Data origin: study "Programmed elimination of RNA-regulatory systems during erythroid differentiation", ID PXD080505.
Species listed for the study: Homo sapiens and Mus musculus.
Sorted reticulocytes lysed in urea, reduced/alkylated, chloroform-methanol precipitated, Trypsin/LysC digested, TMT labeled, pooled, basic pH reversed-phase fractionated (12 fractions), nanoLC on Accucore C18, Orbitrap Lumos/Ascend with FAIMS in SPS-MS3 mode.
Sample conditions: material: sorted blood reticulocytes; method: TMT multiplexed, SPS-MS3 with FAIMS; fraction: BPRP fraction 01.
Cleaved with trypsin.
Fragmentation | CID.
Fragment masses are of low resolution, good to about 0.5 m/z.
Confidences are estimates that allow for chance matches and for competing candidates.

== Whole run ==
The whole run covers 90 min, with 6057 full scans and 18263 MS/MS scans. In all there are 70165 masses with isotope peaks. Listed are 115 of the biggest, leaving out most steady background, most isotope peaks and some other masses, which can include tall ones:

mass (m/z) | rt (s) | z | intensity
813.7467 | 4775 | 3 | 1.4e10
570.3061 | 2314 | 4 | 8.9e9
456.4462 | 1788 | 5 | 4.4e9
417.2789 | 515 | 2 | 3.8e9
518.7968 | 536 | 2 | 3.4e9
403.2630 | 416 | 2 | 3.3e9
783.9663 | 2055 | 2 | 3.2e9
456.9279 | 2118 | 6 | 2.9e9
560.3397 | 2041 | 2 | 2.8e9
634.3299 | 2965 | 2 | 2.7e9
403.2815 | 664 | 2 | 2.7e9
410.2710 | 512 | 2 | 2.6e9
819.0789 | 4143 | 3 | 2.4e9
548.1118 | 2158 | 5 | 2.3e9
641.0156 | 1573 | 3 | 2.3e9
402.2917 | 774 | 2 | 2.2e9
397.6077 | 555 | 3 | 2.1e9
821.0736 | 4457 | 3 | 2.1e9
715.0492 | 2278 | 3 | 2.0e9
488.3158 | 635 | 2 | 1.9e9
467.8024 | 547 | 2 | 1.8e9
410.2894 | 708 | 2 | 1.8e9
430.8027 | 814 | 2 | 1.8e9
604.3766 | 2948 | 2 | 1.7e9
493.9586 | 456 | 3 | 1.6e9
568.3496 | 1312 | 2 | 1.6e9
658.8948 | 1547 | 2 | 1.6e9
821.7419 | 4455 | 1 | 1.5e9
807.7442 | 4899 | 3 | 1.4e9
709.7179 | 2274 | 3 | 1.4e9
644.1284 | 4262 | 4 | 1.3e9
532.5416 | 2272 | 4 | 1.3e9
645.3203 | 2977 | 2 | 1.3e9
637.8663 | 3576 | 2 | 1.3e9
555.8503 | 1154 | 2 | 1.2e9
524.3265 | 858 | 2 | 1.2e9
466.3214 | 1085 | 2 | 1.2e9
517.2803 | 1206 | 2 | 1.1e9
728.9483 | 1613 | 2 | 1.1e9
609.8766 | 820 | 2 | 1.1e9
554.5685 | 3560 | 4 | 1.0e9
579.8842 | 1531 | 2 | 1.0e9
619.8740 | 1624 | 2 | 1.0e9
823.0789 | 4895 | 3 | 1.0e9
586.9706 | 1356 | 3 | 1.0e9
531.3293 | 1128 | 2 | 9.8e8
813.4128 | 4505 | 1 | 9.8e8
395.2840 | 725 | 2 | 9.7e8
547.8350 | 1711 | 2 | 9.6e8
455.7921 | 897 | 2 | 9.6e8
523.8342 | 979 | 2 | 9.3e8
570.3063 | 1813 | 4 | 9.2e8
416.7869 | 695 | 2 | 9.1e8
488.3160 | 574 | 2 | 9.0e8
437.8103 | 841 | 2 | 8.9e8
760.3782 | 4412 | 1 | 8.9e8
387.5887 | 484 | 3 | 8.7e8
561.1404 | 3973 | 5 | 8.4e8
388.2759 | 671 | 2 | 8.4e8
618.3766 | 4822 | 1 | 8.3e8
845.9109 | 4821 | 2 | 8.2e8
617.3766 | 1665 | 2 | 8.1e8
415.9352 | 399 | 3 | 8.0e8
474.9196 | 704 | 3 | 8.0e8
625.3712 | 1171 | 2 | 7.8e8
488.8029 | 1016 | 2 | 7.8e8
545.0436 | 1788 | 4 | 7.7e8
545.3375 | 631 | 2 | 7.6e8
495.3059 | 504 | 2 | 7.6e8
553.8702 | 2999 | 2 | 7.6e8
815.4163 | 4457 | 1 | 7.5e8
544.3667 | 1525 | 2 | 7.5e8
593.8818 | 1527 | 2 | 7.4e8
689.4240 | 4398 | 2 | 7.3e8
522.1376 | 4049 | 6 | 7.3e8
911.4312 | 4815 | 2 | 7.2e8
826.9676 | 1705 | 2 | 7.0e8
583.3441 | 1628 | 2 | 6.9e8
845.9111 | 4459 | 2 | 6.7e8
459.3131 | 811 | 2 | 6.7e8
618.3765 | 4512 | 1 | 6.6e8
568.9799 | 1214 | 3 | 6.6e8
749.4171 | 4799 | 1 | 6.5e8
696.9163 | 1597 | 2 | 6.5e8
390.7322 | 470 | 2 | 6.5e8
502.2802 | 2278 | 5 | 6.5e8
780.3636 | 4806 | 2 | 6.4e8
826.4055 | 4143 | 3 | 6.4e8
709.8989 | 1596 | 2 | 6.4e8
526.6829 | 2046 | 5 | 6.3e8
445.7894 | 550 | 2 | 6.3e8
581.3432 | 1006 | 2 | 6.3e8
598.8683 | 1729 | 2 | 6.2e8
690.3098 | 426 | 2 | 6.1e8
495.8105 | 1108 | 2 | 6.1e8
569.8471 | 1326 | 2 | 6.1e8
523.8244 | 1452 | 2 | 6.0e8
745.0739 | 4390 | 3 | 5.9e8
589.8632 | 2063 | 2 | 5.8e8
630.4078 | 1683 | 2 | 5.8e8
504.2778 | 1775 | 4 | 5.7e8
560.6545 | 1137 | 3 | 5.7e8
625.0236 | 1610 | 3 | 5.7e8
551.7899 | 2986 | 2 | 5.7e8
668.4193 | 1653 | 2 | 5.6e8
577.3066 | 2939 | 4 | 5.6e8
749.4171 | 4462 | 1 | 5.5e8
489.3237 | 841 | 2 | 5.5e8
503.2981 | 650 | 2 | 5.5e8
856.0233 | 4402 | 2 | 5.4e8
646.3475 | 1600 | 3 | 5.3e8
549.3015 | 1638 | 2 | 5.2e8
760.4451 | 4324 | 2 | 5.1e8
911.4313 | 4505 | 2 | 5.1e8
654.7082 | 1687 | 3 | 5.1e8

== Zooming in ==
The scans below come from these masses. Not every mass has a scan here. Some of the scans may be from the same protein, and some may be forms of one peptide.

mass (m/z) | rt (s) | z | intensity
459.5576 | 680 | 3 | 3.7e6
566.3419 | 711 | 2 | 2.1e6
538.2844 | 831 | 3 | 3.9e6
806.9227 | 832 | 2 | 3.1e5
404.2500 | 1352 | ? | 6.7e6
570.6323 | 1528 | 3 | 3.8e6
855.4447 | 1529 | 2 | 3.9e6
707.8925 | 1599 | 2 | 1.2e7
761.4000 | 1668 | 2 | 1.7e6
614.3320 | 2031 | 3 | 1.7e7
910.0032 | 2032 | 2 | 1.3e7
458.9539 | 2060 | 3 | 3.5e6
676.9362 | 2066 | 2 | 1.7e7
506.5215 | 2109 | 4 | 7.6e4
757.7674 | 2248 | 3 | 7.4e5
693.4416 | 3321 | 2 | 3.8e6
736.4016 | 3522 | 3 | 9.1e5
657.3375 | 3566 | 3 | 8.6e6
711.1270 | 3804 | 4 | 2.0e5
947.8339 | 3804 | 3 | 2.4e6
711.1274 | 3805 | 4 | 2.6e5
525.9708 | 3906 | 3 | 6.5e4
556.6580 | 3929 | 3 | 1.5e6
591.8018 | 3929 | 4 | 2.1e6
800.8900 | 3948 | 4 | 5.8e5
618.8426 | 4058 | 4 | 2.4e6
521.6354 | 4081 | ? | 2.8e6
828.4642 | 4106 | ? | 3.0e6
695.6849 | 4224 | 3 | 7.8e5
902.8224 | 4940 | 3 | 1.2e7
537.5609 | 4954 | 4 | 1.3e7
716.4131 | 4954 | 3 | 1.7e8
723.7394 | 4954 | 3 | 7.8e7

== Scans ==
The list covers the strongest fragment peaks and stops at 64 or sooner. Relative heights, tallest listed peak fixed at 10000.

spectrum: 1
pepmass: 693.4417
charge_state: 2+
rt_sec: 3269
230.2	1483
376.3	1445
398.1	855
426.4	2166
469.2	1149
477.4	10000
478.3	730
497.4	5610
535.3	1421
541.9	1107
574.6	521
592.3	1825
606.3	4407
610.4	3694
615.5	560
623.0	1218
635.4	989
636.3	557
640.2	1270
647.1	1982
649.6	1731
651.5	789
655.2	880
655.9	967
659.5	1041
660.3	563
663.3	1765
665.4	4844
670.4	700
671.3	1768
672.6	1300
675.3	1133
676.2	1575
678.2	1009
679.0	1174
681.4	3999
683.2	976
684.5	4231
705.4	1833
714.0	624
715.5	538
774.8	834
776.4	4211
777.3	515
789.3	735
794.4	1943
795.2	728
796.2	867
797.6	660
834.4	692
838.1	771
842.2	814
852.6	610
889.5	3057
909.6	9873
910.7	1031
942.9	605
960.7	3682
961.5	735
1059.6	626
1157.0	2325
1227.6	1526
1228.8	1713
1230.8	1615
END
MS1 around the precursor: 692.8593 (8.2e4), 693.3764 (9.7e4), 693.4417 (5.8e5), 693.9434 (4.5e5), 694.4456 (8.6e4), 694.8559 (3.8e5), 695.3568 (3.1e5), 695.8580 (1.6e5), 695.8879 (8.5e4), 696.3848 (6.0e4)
Possible identities: {"(tmt)-PVAIALDTK(tmt)": 0.99}
From: Pyruvate kinase PKLR (Pklr, P53657)
Assignments: 376.3 is y1, 477.4 is y2, 592.3 is y3, 705.4 is y4, 776.4 is y5, 889.5 is y6, 960.7 is y7, 1059.6 is y8, 426.4 is b2, 497.4 is b3, 610.4 is b4, 681.4 is b5, 794.4 is b6, 909.6 is b7, 663.3 is b5-18, 398.1 is a2, 469.2 is a3, 684.5 is p-18^2, 478.3 is y2+i, 777.3 is y5+i, 795.2 is b6+i, 910.7 is b7+i, 961.5 is y7+i

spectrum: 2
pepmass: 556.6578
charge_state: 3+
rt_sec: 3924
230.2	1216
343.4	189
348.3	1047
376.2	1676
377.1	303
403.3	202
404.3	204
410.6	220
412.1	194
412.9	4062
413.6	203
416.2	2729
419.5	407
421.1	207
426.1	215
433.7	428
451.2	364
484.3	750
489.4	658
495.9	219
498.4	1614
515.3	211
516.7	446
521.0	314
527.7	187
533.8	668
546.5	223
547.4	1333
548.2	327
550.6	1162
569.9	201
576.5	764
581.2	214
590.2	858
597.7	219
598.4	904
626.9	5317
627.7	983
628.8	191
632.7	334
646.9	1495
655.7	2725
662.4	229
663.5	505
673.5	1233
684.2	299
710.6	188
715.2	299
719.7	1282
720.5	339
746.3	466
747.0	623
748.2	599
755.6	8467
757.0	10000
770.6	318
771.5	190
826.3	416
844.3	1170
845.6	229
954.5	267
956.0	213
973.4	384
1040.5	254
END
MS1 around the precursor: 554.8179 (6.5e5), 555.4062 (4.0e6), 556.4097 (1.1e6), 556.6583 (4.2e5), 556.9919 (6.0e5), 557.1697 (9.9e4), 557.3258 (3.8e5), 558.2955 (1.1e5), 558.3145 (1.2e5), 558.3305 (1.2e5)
Possible identities: {"(tmt)-ADVLSEEAILK(tmt) and a sodium ion in place of a proton (+21.982 Da), position not fixed by the fragments": 0.90}
From: eIF5-mimic protein 1 (Bzw2, Q91VK1)
Assignments: 376.2 is y1, 489.4 is y2, 673.5 is y4, 412.9 is y5^2, 1040.5 is y7, 521.0 is y7^2, 626.9 is y9^2, 416.2 is b2, 515.3 is b3, 844.3 is b6, 498.4 is b7^2, 533.8 is b8^2, 590.2 is b9^2, 646.9 is b10^2, 550.6 is p-18^3, 377.1 is y1+i

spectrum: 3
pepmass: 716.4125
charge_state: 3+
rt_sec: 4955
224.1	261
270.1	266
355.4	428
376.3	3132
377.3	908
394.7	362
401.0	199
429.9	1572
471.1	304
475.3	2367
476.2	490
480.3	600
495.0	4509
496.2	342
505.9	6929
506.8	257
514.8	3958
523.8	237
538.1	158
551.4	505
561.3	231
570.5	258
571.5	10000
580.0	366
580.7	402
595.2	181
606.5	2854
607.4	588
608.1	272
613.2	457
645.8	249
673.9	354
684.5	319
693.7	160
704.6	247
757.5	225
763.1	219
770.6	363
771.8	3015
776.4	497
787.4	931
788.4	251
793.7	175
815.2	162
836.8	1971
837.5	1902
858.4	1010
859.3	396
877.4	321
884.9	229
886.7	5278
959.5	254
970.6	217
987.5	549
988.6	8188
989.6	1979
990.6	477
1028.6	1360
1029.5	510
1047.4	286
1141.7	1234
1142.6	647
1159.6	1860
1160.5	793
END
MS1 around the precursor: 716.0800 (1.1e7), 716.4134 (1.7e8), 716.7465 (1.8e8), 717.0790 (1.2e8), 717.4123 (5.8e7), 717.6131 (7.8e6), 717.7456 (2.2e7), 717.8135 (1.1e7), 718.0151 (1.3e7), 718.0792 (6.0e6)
Possible identities: {"(tmt)-EMALLATSLPDGIMVK(tmt)": 0.99}
From: (E3-independent) E2 ubiquitin-conjugating enzyme UBE2O (Ube2o, Q6ZPJ3)
Assignments: 376.3 is y1, 475.3 is y2, 606.5 is y3, 988.6 is y7, 495.0 is y7^2, 551.4 is y8^2, 561.3 is b3, 787.4 is b5, 858.4 is b6, 429.9 is b6^2, 959.5 is b7, 523.8 is b8^2, 1159.6 is b9, 771.8 is b13^2, 836.8 is b14^2, 886.7 is b15^2, 970.6 is y7-18, 1028.6 is b8-18, 514.8 is b8-18^2, 1141.7 is b9-18, 571.5 is b9-18^2, 877.4 is b15-18^2, 377.3 is y1+i, 476.2 is y2+i, 607.4 is y3+i, 788.4 is b5+i, 859.3 is b6+i, 989.6 is y7+i, 1029.5 is b8-18+i, 1142.6 is b9-18+i, 1160.5 is b9+i

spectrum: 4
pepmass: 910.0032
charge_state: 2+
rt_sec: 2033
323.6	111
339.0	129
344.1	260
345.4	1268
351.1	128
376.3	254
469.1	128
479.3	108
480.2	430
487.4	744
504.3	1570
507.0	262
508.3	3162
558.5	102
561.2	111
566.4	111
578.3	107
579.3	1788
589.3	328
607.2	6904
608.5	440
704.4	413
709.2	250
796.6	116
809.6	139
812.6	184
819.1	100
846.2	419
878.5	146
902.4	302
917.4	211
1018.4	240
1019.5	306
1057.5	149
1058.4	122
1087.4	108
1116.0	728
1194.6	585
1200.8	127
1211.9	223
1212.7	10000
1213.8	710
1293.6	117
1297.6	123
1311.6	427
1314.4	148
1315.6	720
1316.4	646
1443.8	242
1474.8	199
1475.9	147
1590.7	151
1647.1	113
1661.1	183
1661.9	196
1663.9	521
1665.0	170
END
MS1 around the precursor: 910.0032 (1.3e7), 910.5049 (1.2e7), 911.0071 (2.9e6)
Possible identities: {"(tmt)-DYVPPTANLDQK(tmt)": 0.99}
From: Staphylococcal nuclease domain-containing protein 1 (Snd1, Q78PY7)
Assignments: 376.3 is y1, 504.3 is y2, 846.2 is y5, 917.4 is y6, 1018.4 is y7, 1212.7 is y9, 1311.6 is y10, 345.4 is b1, 508.3 is b2, 704.4 is b4, 902.4 is b6, 1315.6 is b10, 1443.8 is b11, 487.4 is y2-17, 1194.6 is y9-18, 589.3 is b3-18, 480.2 is a2, 579.3 is a3, 607.2 is b3 or y9^2, 1213.8 is y9+i, 1316.4 is b10+i

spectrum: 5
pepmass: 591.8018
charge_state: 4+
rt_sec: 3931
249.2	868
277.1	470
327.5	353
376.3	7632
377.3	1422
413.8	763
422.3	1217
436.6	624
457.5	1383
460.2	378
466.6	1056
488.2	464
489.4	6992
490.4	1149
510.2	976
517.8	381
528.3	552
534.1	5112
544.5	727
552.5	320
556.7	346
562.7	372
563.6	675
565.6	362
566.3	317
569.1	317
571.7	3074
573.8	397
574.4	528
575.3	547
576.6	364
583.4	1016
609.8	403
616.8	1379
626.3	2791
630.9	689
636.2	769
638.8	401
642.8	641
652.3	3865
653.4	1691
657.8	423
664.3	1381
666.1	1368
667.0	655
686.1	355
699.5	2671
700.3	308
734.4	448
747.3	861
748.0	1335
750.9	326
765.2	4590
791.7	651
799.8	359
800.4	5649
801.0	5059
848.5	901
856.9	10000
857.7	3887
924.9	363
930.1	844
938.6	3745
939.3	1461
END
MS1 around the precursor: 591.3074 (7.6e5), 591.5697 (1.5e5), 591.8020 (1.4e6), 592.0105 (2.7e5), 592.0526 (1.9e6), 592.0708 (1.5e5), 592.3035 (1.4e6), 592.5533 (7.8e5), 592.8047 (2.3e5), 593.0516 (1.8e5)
Possible identities: no peptide assigned

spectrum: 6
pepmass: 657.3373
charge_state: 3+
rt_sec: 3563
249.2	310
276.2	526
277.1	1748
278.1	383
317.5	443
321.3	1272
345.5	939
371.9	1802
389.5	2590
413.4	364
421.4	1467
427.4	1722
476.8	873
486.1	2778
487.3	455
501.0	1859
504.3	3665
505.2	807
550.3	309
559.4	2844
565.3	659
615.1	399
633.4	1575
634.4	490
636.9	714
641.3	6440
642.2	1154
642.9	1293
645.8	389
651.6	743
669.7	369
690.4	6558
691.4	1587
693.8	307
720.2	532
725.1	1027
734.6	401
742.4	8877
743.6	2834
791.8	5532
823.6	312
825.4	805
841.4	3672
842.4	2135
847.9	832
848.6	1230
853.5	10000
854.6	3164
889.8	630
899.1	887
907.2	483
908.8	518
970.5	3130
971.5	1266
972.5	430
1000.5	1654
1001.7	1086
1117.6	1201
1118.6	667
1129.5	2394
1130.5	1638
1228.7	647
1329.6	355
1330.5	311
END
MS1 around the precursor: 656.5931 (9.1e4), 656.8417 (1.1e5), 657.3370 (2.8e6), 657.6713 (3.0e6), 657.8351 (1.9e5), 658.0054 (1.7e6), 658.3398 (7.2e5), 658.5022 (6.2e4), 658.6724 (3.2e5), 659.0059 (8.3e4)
Possible identities: {"(tmt)-GAGAFGYFEVTHDITR": 0.99}
From: Catalase (Cat, P24270)
Assignments: 276.2 is y2, 504.3 is y4, 641.3 is y5, 321.3 is y5^2, 742.4 is y6, 371.9 is y6^2, 841.4 is y7, 421.4 is y7^2, 970.5 is y8, 1117.6 is y9, 559.4 is y9^2, 633.4 is b5, 690.4 is b6, 853.5 is b7, 1000.5 is b8, 501.0 is b8^2, 1129.5 is b9, 565.3 is b9^2, 1228.7 is b10, 615.1 is b10^2, 1329.6 is b11, 791.8 is b13^2, 847.9 is b14^2, 476.8 is y8-18^2, 550.3 is y9-18^2, 725.1 is b12-18^2, 505.2 is y4+i, 634.4 is b5+i, 642.2 is y5+i, 691.4 is b6+i, 854.6 is b7+i, 971.5 is y8+i, 1118.6 is y9+i, 1130.5 is b9+i, 1330.5 is b11+i

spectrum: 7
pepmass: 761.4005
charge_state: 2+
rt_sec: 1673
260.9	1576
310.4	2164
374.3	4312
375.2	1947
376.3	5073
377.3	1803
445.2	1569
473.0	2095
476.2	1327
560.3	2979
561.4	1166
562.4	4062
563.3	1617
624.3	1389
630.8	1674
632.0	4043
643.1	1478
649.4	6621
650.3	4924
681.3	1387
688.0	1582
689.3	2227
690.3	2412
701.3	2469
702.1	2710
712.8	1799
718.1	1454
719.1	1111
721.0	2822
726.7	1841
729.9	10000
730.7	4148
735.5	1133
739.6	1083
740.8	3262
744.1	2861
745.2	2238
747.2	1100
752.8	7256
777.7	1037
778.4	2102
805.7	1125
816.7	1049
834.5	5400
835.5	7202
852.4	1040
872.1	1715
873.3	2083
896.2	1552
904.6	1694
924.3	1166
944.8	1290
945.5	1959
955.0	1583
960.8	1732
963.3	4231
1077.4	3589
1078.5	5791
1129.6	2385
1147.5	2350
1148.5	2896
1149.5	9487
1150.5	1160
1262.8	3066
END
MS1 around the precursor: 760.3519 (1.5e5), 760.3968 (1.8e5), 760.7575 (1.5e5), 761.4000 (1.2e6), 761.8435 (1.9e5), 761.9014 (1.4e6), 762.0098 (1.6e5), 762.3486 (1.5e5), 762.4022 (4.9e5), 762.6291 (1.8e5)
Possible identities: {"M(ox)LLADQGQSWK(tmt)": 0.99}
From: Glutathione S-transferase P 1 (Gstp1, P19157) (or a close relative)
Assignments: 376.3 is y1, 562.4 is y2, 649.4 is y3, 777.7 is y4, 834.5 is y5, 1077.4 is y7, 1148.5 is y8, 688.0 is y10^2, 260.9 is b2, 374.3 is b3, 445.2 is b4, 560.3 is b5, 873.3 is b8, 945.5 is y6-17, 752.8 is p-18^2, 377.3 is y1+i, 561.4 is b5+i, 563.3 is y2+i

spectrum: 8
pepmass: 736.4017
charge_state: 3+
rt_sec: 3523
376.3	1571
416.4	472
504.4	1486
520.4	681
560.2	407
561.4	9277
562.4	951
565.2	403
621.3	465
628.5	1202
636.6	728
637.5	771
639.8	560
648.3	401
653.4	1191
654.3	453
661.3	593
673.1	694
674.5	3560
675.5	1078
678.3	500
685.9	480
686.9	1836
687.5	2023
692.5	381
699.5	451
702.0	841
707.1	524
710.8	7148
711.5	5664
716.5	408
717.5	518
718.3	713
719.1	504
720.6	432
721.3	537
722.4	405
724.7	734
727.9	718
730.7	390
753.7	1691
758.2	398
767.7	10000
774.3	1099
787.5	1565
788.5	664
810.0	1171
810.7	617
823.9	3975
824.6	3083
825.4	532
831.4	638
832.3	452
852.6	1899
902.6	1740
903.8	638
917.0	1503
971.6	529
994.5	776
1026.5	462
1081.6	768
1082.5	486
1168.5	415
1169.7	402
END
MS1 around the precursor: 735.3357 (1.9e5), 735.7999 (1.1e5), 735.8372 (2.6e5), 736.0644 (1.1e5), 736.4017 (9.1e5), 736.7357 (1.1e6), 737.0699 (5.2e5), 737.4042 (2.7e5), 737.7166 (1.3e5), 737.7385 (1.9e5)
Possible identities: {"(tmt)-AC(cam)SLLGYSSHDLIGQK(tmt)": 0.99}
From: PAS domain-containing serine/threonine-protein kinase (Pask, Q8CEE6)
Assignments: 376.3 is y1, 504.4 is y2, 561.4 is y3, 674.5 is y4, 787.5 is y5, 902.6 is y6, 717.5 is y11^2, 661.3 is b4, 994.5 is b7, 1081.6 is b8, 653.4 is b10^2, 710.8 is b11^2, 767.7 is b12^2, 823.9 is b13^2, 852.6 is b14^2, 702.0 is b11-18^2, 774.3 is b5 or y12^2, 562.4 is y3+i, 675.5 is y4+i, 788.5 is y5+i, 1082.5 is b8+i

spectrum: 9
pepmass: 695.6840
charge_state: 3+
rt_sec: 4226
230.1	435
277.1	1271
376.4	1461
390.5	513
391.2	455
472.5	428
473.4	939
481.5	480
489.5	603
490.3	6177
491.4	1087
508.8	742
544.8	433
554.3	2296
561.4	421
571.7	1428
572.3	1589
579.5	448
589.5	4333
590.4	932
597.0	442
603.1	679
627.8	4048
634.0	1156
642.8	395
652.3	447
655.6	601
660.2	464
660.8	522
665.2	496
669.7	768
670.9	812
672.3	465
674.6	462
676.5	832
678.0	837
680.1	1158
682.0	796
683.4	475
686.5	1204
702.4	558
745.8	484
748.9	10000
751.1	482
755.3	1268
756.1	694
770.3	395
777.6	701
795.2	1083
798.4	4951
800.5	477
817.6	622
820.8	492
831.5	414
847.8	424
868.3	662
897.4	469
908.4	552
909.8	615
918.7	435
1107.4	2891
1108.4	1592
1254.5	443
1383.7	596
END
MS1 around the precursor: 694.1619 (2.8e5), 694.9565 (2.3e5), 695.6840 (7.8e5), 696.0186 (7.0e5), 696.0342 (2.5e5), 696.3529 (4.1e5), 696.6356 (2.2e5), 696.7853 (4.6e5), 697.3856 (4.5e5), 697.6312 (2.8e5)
Possible identities: {"(tmt)-EEAC(cam)DC(cam)LFEIVNK(tmt)": 0.99}
From: Exportin-T (Xpot, Q9CRT8)
Assignments: 376.4 is y1, 490.3 is y2, 589.5 is y3, 831.5 is y5, 1107.4 is b7, 554.3 is b7^2, 1254.5 is b8, 627.8 is b8^2, 1383.7 is b9, 748.9 is b10^2, 798.4 is b11^2, 473.4 is y2-17, 572.3 is y3-17, 755.3 is y10-18^2 or y10-17^2, 491.4 is y2+i, 590.4 is y3+i, 1108.4 is b7+i

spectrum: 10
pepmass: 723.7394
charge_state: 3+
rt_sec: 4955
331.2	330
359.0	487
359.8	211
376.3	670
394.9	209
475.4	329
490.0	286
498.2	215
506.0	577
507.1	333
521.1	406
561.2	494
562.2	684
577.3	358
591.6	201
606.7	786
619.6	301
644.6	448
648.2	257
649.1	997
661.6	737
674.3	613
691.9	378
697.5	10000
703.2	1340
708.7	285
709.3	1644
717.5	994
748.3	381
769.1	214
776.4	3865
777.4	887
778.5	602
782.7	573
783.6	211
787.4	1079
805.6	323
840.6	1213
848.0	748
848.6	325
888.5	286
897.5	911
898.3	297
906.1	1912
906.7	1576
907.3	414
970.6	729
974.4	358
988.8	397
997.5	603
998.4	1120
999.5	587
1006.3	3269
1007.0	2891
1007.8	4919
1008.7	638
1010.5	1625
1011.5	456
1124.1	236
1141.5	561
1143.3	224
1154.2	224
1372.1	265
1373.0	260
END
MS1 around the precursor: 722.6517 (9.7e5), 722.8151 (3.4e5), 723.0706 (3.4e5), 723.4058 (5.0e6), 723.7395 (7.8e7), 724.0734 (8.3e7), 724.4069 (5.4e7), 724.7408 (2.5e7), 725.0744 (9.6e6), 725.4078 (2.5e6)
Against scan 3, this peptide measures about 21.98 Da heavier. Recurring here: that scan's b3, b5, y1 and y2. Moved by the same mass, divided by the ion's charge: scan 3's b14^2 to 848.0, y7 to 1010.5.
Possible identities: {"(tmt)-EMALLATSLPDGIMVK(tmt), carrying a sodium ion in place of a proton (+21.982 Da) at an undetermined site": 0.90}
From: (E3-independent) E2 ubiquitin-conjugating enzyme UBE2O (Ube2o, Q6ZPJ3)
Assignments: 376.3 is y1, 475.4 is y2, 776.4 is y5, 1010.5 is y7, 691.9 is y11^2, 748.3 is y12^2, 840.6 is y14^2, 906.1 is y15^2, 561.2 is b3, 674.3 is b4, 787.4 is b5, 697.5 is b11^2, 848.0 is b14^2, 888.5 is b15-18^2, 331.2 is a1, 777.4 is y5+i, 1011.5 is y7+i

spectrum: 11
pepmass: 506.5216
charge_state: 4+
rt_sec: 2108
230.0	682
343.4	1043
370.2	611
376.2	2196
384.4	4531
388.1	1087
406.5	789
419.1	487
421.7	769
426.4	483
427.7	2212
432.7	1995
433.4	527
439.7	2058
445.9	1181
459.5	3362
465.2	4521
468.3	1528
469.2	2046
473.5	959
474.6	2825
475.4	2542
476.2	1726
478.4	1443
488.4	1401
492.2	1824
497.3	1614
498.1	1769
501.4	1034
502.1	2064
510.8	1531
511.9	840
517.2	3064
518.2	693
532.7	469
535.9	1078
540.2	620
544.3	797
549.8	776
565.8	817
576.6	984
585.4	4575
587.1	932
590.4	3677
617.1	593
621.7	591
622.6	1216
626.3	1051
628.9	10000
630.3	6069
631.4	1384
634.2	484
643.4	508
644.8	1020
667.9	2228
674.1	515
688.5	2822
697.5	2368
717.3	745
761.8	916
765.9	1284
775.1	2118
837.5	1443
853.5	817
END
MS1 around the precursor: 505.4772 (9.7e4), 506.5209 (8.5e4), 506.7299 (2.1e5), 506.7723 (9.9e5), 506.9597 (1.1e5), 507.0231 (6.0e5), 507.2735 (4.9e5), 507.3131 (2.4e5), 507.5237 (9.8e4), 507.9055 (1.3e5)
Possible identities: none found

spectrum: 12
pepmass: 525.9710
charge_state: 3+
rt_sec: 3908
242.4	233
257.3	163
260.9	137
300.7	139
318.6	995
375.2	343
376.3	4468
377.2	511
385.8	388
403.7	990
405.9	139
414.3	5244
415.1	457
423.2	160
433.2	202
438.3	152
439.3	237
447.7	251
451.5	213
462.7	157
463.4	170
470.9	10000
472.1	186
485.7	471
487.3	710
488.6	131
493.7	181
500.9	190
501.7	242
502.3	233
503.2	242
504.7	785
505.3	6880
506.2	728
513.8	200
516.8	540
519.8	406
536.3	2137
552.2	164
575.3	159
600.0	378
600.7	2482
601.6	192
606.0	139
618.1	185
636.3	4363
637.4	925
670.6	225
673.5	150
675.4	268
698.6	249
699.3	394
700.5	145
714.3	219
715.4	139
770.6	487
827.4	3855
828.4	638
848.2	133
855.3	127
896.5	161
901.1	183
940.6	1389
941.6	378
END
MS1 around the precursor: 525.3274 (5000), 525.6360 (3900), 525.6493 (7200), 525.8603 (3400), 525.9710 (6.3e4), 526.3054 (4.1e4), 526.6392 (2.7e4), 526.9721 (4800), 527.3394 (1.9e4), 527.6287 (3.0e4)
Possible identities: {"(tmt)-MAAPVAGLMEK(tmt)": 0.99}
From: (E3-independent) E2 ubiquitin-conjugating enzyme UBE2O (Ube2o, Q6ZPJ3)
Assignments: 376.3 is y1, 505.3 is y2, 636.3 is y3, 318.6 is y3^2, 375.2 is y4^2, 403.7 is y5^2, 439.3 is y6^2, 503.2 is b3, 699.3 is b5, 770.6 is b6, 385.8 is b6^2, 827.4 is b7, 414.3 is b7^2, 940.6 is b8, 470.9 is b8^2, 536.3 is b9^2, 600.7 is b10^2, 487.3 is y2-18, 377.2 is y1+i, 506.2 is y2+i, 637.4 is y3+i, 700.5 is b5+i, 828.4 is b7+i, 941.6 is b8+i

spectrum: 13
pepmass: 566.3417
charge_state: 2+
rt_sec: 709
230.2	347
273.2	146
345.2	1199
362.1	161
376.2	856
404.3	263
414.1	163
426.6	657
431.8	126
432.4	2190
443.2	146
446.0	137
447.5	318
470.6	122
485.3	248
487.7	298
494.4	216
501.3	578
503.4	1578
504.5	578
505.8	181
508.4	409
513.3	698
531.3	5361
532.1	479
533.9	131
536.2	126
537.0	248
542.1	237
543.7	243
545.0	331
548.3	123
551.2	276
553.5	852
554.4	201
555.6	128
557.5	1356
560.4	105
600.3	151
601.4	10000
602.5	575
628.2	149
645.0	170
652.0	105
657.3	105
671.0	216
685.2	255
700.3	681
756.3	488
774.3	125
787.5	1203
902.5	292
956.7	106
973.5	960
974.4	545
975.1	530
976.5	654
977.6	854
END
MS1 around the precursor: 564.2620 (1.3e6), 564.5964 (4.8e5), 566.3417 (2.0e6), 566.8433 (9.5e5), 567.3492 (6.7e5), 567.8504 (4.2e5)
Possible identities: {"(tmt)-DSVPGAK(tmt)": 0.99}
From: WD repeat-containing protein 91 (Wdr91, Q7TMQ7)
Assignments: 376.2 is y1, 447.5 is y2, 601.4 is y4, 787.5 is y6, 345.2 is b1, 432.4 is b2, 531.3 is b3, 756.3 is b6, 513.3 is b3-18, 404.3 is a2, 503.4 is a3, 557.5 is p-18^2, 532.1 is b3+i, 602.5 is y4+i

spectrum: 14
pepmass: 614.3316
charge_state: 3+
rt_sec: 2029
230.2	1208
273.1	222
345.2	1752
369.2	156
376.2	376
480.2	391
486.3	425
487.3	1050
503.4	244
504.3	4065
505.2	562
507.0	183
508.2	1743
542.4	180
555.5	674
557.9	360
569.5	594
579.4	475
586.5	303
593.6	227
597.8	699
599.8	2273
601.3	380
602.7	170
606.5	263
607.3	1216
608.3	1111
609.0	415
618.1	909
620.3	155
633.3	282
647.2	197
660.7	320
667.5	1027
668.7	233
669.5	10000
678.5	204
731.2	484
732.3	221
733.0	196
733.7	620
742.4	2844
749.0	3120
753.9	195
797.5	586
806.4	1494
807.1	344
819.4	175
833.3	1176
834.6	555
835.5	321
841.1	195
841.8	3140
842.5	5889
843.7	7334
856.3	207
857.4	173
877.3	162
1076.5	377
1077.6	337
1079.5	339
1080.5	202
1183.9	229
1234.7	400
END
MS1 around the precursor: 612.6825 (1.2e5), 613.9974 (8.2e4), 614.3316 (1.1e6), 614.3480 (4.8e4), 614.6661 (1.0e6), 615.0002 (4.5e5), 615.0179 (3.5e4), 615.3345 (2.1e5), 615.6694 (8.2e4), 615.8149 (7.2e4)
Against scan 4, the neutral mass is about 21.98 Da heavier. The peaks in common include scan 4's b1, b2, y1 and y2. Shifted by that mass: scan 4's y9 to 1234.7.
Possible identities: {"(tmt)-DYVPPTANLDQK(tmt) and a sodium ion in place of a proton (+21.982 Da), position not fixed by the fragments": 0.90}
From: Staphylococcal nuclease domain-containing protein 1 (Snd1, Q78PY7)
Assignments: 376.2 is y1, 504.3 is y2, 569.5 is y8^2, 1234.7 is y9, 618.1 is y9^2, 667.5 is y10^2, 749.0 is y11^2, 345.2 is b1, 508.2 is b2, 607.3 is b3, 669.5 is b10^2, 486.3 is y2-18, 480.2 is a2, 579.4 is a3, 487.3 is b7^2 or y2-17, 505.2 is y2+i

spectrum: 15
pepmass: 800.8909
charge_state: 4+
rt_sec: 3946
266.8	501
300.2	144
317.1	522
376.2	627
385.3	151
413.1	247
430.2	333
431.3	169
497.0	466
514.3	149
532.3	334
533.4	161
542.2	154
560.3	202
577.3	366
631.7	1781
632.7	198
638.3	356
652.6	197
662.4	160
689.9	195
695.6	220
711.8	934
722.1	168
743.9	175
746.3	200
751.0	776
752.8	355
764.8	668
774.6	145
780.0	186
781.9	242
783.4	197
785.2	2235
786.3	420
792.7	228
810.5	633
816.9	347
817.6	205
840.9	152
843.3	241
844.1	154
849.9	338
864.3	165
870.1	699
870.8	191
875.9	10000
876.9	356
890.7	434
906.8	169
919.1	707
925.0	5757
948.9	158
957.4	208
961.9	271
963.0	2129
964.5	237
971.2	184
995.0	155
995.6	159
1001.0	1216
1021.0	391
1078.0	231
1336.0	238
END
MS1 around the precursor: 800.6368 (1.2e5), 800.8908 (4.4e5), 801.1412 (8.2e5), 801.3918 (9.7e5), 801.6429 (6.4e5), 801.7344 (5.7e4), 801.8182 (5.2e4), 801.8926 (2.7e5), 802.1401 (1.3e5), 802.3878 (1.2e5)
Possible identities: {"SNDLFPVHHLDNNEFC(cam)PGDFVVDK(tmt)R": 0.99}
From: (E3-independent) E2 ubiquitin-conjugating enzyme UBE2O (Ube2o, Q6ZPJ3)
Assignments: 532.3 is y2, 266.8 is y2^2, 497.0 is y6^2, 631.7 is y9^2, 711.8 is y10^2, 785.2 is y11^2, 963.0 is y14^2, 1021.0 is y15^2, 843.3 is y19^3, 875.9 is y20^3, 1001.0 is y23^3, 317.1 is b3, 430.2 is b4, 577.3 is b5, 638.3 is b11^2, 695.6 is b12^2, 816.9 is b14^2, 413.1 is b4-17

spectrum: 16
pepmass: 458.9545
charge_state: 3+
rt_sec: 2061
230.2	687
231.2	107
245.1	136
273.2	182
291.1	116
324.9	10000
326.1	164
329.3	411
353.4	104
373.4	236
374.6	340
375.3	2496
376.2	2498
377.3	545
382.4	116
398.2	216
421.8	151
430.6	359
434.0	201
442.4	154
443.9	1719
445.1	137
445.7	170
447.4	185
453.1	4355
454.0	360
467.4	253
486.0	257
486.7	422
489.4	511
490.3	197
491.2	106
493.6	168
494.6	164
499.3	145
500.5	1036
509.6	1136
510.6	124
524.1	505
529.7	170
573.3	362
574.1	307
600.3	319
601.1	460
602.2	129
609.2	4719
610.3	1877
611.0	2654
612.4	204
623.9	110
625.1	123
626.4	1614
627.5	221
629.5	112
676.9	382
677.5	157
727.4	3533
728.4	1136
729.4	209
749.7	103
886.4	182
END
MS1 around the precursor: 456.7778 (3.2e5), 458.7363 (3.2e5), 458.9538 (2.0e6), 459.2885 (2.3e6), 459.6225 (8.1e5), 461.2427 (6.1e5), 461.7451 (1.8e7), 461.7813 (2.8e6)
Possible identities: {"(tmt)-VIGIDHIK(tmt), carrying a sodium ion in place of a proton (+21.982 Da) at an undetermined site": 0.90}
From: Protein-L-isoaspartate(D-aspartate) O-methyltransferase (Pcmt1, P23506)
Assignments: 376.2 is y1, 489.4 is y2, 626.4 is y3, 467.4 is y6^2, 524.1 is y7^2, 329.3 is b1, 612.4 is b4, 375.3 is b5^2, 443.9 is b6^2, 500.5 is b7^2, 453.1 is p-18^3, 377.3 is y1+i, 490.3 is y2+i, 627.5 is y3+i

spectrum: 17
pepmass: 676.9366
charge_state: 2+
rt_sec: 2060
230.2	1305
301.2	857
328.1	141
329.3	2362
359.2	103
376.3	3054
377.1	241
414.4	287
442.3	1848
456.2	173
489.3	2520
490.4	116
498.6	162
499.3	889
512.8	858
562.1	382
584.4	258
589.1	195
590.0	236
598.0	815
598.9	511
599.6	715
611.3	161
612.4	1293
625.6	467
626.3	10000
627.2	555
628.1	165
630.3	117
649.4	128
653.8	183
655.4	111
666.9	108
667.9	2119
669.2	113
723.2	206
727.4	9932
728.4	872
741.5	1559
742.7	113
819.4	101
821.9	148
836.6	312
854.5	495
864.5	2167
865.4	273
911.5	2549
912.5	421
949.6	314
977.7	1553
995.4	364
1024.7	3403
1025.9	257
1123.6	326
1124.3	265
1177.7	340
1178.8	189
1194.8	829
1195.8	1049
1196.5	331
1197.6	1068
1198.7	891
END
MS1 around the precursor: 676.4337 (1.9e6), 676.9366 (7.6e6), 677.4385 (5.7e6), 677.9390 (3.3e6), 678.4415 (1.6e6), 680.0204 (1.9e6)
Compared with scan 16, the neutral mass is about 21.98 Da lighter. Shared peaks include that scan's b1, b4, y1, y2 and y3. Shifted by that mass, divided by the ion's charge: that scan's y7^2 to 512.8.
Possible identities: {"(tmt)-VIGIDHIK(tmt)": 0.99}
From: Protein-L-isoaspartate(D-aspartate) O-methyltransferase (Pcmt1, P23506)
Assignments: 376.3 is y1, 489.3 is y2, 626.3 is y3, 741.5 is y4, 854.5 is y5, 911.5 is y6, 1024.7 is y7, 512.8 is y7^2, 329.3 is b1, 442.3 is b2, 499.3 is b3, 612.4 is b4, 727.4 is b5, 864.5 is b6, 977.7 is b7, 301.2 is a1, 414.4 is a2, 584.4 is a4, 949.6 is a7, 667.9 is p-18^2, 490.4 is y2+i, 627.2 is y3+i, 728.4 is b5+i, 865.4 is b6+i, 912.5 is y6+i, 1025.9 is y7+i

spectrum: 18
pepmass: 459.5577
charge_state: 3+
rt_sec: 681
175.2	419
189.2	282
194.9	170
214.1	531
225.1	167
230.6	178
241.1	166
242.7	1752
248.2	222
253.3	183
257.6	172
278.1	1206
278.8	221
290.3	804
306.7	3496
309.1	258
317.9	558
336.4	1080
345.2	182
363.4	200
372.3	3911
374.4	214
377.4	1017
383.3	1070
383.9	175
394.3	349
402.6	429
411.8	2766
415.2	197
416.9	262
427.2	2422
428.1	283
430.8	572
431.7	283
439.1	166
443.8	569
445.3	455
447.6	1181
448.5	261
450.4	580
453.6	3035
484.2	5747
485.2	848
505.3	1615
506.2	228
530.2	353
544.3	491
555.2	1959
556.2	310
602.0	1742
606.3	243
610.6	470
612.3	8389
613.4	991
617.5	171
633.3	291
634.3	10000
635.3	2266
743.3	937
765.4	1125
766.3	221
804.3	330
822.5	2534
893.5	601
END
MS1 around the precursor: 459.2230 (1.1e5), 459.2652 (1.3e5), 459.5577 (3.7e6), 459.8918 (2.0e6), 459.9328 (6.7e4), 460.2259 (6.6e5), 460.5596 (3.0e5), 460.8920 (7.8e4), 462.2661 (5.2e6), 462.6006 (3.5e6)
Possible identities: {"(tmt)-FQEMGAGHDR": 0.99}
From: PAS domain-containing serine/threonine-protein kinase (Pask, Q8CEE6)
Assignments: 175.2 is y1, 290.3 is y2, 427.2 is y3, 214.1 is y3^2, 484.2 is y4, 555.2 is y5, 278.1 is y5^2, 612.3 is y6, 306.7 is y6^2, 743.3 is y7, 372.3 is y7^2, 505.3 is b2, 634.3 is b3, 765.4 is b4, 383.3 is b4^2, 822.5 is b5, 411.8 is b5^2, 893.5 is b6, 447.6 is b6^2, 544.3 is b8^2, 602.0 is b9^2, 606.3 is a3, 242.7 is y4^2 or y7-18^3, 453.6 is p-18^3, 428.1 is y3+i, 485.2 is y4+i, 506.2 is b2+i, 556.2 is y5+i, 613.4 is y6+i, 635.3 is b3+i, 766.3 is b4+i

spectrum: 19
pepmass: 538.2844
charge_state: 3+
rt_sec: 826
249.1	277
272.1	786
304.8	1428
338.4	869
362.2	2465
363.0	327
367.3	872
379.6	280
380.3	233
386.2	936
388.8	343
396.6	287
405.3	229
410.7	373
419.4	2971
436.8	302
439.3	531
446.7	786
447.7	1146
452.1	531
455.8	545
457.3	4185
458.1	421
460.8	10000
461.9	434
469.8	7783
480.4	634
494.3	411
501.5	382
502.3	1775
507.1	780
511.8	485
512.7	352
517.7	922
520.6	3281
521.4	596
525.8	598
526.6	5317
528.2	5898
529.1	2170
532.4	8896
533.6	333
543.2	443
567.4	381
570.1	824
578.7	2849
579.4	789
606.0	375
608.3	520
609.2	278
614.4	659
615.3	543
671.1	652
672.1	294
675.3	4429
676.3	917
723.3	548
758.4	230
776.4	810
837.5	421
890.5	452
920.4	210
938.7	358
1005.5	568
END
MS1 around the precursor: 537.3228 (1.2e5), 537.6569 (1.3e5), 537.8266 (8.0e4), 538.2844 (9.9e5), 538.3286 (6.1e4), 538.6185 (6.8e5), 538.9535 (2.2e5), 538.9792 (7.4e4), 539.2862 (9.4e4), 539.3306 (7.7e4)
Possible identities: {"(tmt)-HLQDNTFAANPR": 0.99}
From: Nuclear pore complex protein Nup85 (Nup85, Q8R480)
Assignments: 272.1 is y2, 386.2 is y3, 457.3 is y4, 528.2 is y5, 675.3 is y6, 338.4 is y6^2, 776.4 is y7, 388.8 is y7^2, 890.5 is y8, 1005.5 is y9, 567.4 is y10^2, 367.3 is b1, 480.4 is b2, 608.3 is b3, 304.8 is b3^2, 723.3 is b4, 362.2 is b4^2, 837.5 is b5, 419.4 is b5^2, 469.8 is b6^2, 578.7 is b8^2, 614.4 is b9^2, 758.4 is y7-18, 460.8 is b6-18^2, 570.1 is b8-18^2 or b8-17^2, 532.4 is p-18^3, 458.1 is y4+i, 529.1 is y5+i, 609.2 is b3+i, 676.3 is y6+i

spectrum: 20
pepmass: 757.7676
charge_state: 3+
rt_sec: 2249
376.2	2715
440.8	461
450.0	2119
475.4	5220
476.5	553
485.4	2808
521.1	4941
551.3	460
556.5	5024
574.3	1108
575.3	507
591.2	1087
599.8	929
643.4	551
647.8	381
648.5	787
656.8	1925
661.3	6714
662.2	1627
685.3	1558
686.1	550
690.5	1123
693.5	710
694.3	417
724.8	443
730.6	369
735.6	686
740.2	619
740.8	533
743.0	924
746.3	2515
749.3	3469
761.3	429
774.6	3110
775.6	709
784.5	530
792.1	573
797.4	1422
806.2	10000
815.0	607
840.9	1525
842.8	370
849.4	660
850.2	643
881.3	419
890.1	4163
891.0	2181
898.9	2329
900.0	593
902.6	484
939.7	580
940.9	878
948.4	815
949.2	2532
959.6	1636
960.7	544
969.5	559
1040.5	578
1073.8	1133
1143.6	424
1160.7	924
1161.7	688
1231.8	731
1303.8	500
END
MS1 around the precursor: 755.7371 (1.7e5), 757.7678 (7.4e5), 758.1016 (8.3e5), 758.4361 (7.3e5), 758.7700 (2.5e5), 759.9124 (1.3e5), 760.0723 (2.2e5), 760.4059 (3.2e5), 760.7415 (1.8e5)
Possible identities: {"(tmt)-GYTPLHAAASNGQISVVK(tmt)": 0.99}
From: Serine/threonine-protein phosphatase 6 regulatory ankyrin repeat subunit B (Ankrd44, B2RXR6)
Assignments: 376.2 is y1, 475.4 is y2, 574.3 is y3, 661.3 is y4, 774.6 is y5, 959.6 is y7, 1073.8 is y8, 1160.7 is y9, 1231.8 is y10, 551.3 is b3, 648.5 is b4, 450.0 is b6^2, 969.5 is b7, 485.4 is b7^2, 1040.5 is b8, 521.1 is b8^2, 599.8 is b10^2, 656.8 is b11^2, 685.3 is b12^2, 749.3 is b13^2, 806.2 is b14^2, 849.4 is b15^2, 898.9 is b16^2, 948.4 is b17^2, 591.2 is b10-18^2, 890.1 is b16-18^2, 556.5 is b9^2 or y3-18, 840.9 is b15-18^2 or b15-17^2, 476.5 is y2+i, 575.3 is y3+i, 662.2 is y4+i, 775.6 is y5+i, 960.7 is y7+i, 1161.7 is y9+i

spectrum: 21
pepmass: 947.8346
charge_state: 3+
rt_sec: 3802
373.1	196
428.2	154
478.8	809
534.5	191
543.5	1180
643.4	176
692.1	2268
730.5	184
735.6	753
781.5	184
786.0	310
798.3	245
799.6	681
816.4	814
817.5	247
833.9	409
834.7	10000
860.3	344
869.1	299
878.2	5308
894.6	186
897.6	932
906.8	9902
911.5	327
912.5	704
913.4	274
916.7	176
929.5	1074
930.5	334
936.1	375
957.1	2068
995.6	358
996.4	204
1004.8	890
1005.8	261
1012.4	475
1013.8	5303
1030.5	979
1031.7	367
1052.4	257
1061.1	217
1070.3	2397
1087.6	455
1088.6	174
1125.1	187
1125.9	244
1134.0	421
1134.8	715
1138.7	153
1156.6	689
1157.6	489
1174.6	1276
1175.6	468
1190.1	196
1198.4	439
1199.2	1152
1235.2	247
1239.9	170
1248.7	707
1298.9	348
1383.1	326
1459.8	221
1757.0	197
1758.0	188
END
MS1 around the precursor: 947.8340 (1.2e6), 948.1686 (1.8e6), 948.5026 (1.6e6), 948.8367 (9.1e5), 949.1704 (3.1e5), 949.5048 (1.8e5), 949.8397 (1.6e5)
Possible identities: {"NMTVEQLLTGSPTSPTVEPEK(tmt)PTR": 0.99}
From: (E3-independent) E2 ubiquitin-conjugating enzyme UBE2O (Ube2o, Q6ZPJ3)
Assignments: 730.5 is y4, 478.8 is y6^2, 543.5 is y7^2, 692.1 is y10^2, 735.6 is y11^2, 786.0 is y12^2, 834.7 is y13^2, 878.2 is y14^2, 906.8 is y15^2, 957.1 is y16^2, 1013.8 is y17^2, 1070.3 is y18^2, 1134.0 is y19^2, 1298.9 is y22^2, 816.4 is b7, 929.5 is b8, 1030.5 is b9, 1087.6 is b10, 1174.6 is b11, 1459.8 is b14, 1757.0 is b17, 1235.2 is b21^2, 869.1 is y14-18^2, 897.6 is y15-18^2, 1004.8 is y17-18^2, 1061.1 is y18-18^2, 798.3 is b7-18, 911.5 is b8-18, 912.5 is b8-17, 1012.4 is b9-18, 1156.6 is b11-18, 817.5 is b7+i, 913.4 is b8-17+i, 930.5 is b8+i, 1031.7 is b9+i, 1088.6 is b10+i, 1175.6 is b11+i, 1758.0 is b17+i

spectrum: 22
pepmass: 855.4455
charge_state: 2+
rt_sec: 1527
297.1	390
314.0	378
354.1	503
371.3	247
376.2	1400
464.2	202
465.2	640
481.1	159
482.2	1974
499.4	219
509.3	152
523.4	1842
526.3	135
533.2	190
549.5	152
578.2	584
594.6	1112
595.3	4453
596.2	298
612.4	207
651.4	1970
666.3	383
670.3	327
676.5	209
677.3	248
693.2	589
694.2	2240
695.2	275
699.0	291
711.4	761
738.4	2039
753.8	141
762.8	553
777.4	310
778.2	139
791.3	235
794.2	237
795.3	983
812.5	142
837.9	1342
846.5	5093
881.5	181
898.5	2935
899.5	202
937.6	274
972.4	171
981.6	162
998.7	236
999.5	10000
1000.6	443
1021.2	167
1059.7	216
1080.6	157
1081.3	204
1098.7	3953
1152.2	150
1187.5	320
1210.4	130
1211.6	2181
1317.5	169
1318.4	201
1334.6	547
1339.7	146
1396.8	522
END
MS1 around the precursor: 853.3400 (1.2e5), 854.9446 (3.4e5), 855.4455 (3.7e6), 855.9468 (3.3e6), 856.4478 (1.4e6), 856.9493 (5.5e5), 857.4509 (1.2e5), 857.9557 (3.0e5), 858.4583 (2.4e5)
Possible identities: {"QGQGQLVTC(cam)SGAFK(tmt)": 0.99}
From: DNA damage-binding protein 1 (Ddb1, Q3U1J4)
Assignments: 376.2 is y1, 523.4 is y2, 594.6 is y3, 651.4 is y4, 738.4 is y5, 898.5 is y6, 999.5 is y7, 1098.7 is y8, 1211.6 is y9, 1396.8 is y11, 699.0 is y11^2, 314.0 is b3, 371.3 is b4, 499.4 is b5, 612.4 is b6, 711.4 is b7, 812.5 is b8, 1059.7 is b10, 1187.5 is b12, 1334.6 is b13, 297.1 is b3-17, 354.1 is b4-17, 482.2 is b5-17, 595.3 is b6-17, 693.2 is b7-18, 694.2 is b7-17, 795.3 is b8-17, 846.5 is p-18^2, 596.2 is b6-17+i, 695.2 is b7-17+i, 899.5 is y6+i, 1000.6 is y7+i

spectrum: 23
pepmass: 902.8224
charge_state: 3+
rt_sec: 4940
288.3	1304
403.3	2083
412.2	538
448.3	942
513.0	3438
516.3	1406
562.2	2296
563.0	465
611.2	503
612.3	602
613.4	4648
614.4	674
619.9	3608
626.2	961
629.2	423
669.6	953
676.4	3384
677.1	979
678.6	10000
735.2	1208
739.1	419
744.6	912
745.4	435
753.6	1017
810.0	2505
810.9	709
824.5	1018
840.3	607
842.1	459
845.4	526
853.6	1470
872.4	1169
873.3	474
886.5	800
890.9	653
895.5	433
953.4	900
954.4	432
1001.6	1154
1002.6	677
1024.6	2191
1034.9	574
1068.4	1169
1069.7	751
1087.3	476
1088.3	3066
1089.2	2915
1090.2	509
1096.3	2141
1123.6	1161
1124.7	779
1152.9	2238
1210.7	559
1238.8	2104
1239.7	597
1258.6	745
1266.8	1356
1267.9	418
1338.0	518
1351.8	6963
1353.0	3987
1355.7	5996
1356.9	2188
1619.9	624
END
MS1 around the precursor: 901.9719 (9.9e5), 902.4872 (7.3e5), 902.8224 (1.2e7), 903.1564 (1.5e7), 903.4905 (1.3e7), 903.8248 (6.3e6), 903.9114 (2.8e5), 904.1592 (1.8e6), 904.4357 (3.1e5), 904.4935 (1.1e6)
Possible identities: {"(tmt)-GVNLPNAEVDLPGLSEQDLLDLR": 0.99}
From: Pyruvate kinase PKLR (Pklr, P53657)
Assignments: 288.3 is y2, 403.3 is y3, 516.3 is y4, 872.4 is y7, 1001.6 is y8, 1258.6 is y11, 1355.7 is y12, 678.6 is y12^2, 735.2 is y13^2, 842.1 is y15^2, 613.4 is b4, 824.5 is b6, 895.5 is b7, 448.3 is b7^2, 1024.6 is b8, 513.0 is b8^2, 1123.6 is b9, 1238.8 is b10, 619.9 is b10^2, 1351.8 is b11, 676.4 is b11^2, 753.6 is b13^2, 810.0 is b14^2, 853.6 is b15^2, 1096.3 is b19^2, 1152.9 is b20^2, 1266.8 is b22^2, 669.6 is y12-18^2, 1087.3 is b19-18^2, 744.6 is y6 or b13-18^2, 614.4 is b4+i, 873.3 is y7+i, 1002.6 is y8+i, 1124.7 is b9+i, 1239.7 is b10+i, 1356.9 is y12+i

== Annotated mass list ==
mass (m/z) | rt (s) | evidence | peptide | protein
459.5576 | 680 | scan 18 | (tmt)-FQEMGAGHDR | Pask
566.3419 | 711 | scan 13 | (tmt)-DSVPGAK(tmt) | Wdr91
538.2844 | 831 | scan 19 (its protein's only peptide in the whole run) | (tmt)-HLQDNTFAANPR | Nup85 (rests on one peptide)
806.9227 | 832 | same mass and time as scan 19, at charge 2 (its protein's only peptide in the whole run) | (tmt)-HLQDNTFAANPR | Nup85 (rests on one peptide)
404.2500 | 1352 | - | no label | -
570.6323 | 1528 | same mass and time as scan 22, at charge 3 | QGQGQLVTC(cam)SGAFK(tmt) | Ddb1
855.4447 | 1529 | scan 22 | QGQGQLVTC(cam)SGAFK(tmt) | Ddb1
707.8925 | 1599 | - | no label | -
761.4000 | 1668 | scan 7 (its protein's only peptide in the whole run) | M(ox)LLADQGQSWK(tmt) | Gstp1 (or a close relative) (rests on one peptide)
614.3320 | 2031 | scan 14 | (tmt)-DYVPPTANLDQK(tmt) with a sodium ion in place of a proton (+21.982 Da) (unlocalised) | Snd1
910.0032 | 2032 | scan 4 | (tmt)-DYVPPTANLDQK(tmt) | Snd1
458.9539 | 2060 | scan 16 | (tmt)-VIGIDHIK(tmt) with a sodium ion in place of a proton (+21.982 Da) (unlocalised) | Pcmt1
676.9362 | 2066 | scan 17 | (tmt)-VIGIDHIK(tmt) | Pcmt1
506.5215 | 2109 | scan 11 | no label | -
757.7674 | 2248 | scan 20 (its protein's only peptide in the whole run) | (tmt)-GYTPLHAAASNGQISVVK(tmt) | Ankrd44 (rests on one peptide)
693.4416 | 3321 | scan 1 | (tmt)-PVAIALDTK(tmt) | Pklr
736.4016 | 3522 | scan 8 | (tmt)-AC(cam)SLLGYSSHDLIGQK(tmt) | Pask
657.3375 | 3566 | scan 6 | (tmt)-GAGAFGYFEVTHDITR | Cat
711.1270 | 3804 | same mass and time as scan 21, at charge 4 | NMTVEQLLTGSPTSPTVEPEK(tmt)PTR | Ube2o
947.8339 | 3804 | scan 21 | NMTVEQLLTGSPTSPTVEPEK(tmt)PTR | Ube2o
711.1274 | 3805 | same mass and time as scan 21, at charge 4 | NMTVEQLLTGSPTSPTVEPEK(tmt)PTR | Ube2o
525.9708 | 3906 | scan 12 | (tmt)-MAAPVAGLMEK(tmt) | Ube2o
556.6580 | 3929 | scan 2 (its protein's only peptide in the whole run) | (tmt)-ADVLSEEAILK(tmt), carrying a sodium ion in place of a proton (+21.982 Da) at an undetermined site | Bzw2 (rests on one peptide)
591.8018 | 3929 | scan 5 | no label | -
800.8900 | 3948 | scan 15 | SNDLFPVHHLDNNEFC(cam)PGDFVVDK(tmt)R | Ube2o
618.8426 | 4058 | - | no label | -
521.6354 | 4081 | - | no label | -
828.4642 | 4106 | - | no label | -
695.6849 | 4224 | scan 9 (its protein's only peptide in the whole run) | (tmt)-EEAC(cam)DC(cam)LFEIVNK(tmt) | Xpot (rests on one peptide)
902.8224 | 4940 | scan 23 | (tmt)-GVNLPNAEVDLPGLSEQDLLDLR | Pklr
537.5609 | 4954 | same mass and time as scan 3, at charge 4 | (tmt)-EMALLATSLPDGIMVK(tmt) | Ube2o
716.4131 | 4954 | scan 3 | (tmt)-EMALLATSLPDGIMVK(tmt) | Ube2o
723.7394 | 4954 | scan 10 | (tmt)-EMALLATSLPDGIMVK(tmt) and a sodium ion in place of a proton (+21.982 Da), position not fixed by the fragments | Ube2o

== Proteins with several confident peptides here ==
- Scans 1 and 23: 2 peptides of Pyruvate kinase PKLR (Pklr, P53657). These scans cover residues 150-158 and 251-273 of its 574 residues.
- Scans 3, 10, 12, 15 and 21: 4 peptides of (E3-independent) E2 ubiquitin-conjugating enzyme UBE2O (Ube2o, Q6ZPJ3). These scans cover residues 565-589, 788-798, 823-846 and 958-973 of its 1288 residues.
- Scans 8 and 18: 2 peptides of PAS domain-containing serine/threonine-protein kinase (Pask, Q8CEE6). These scans cover residues 149-164 and 876-885 of its 1383 residues.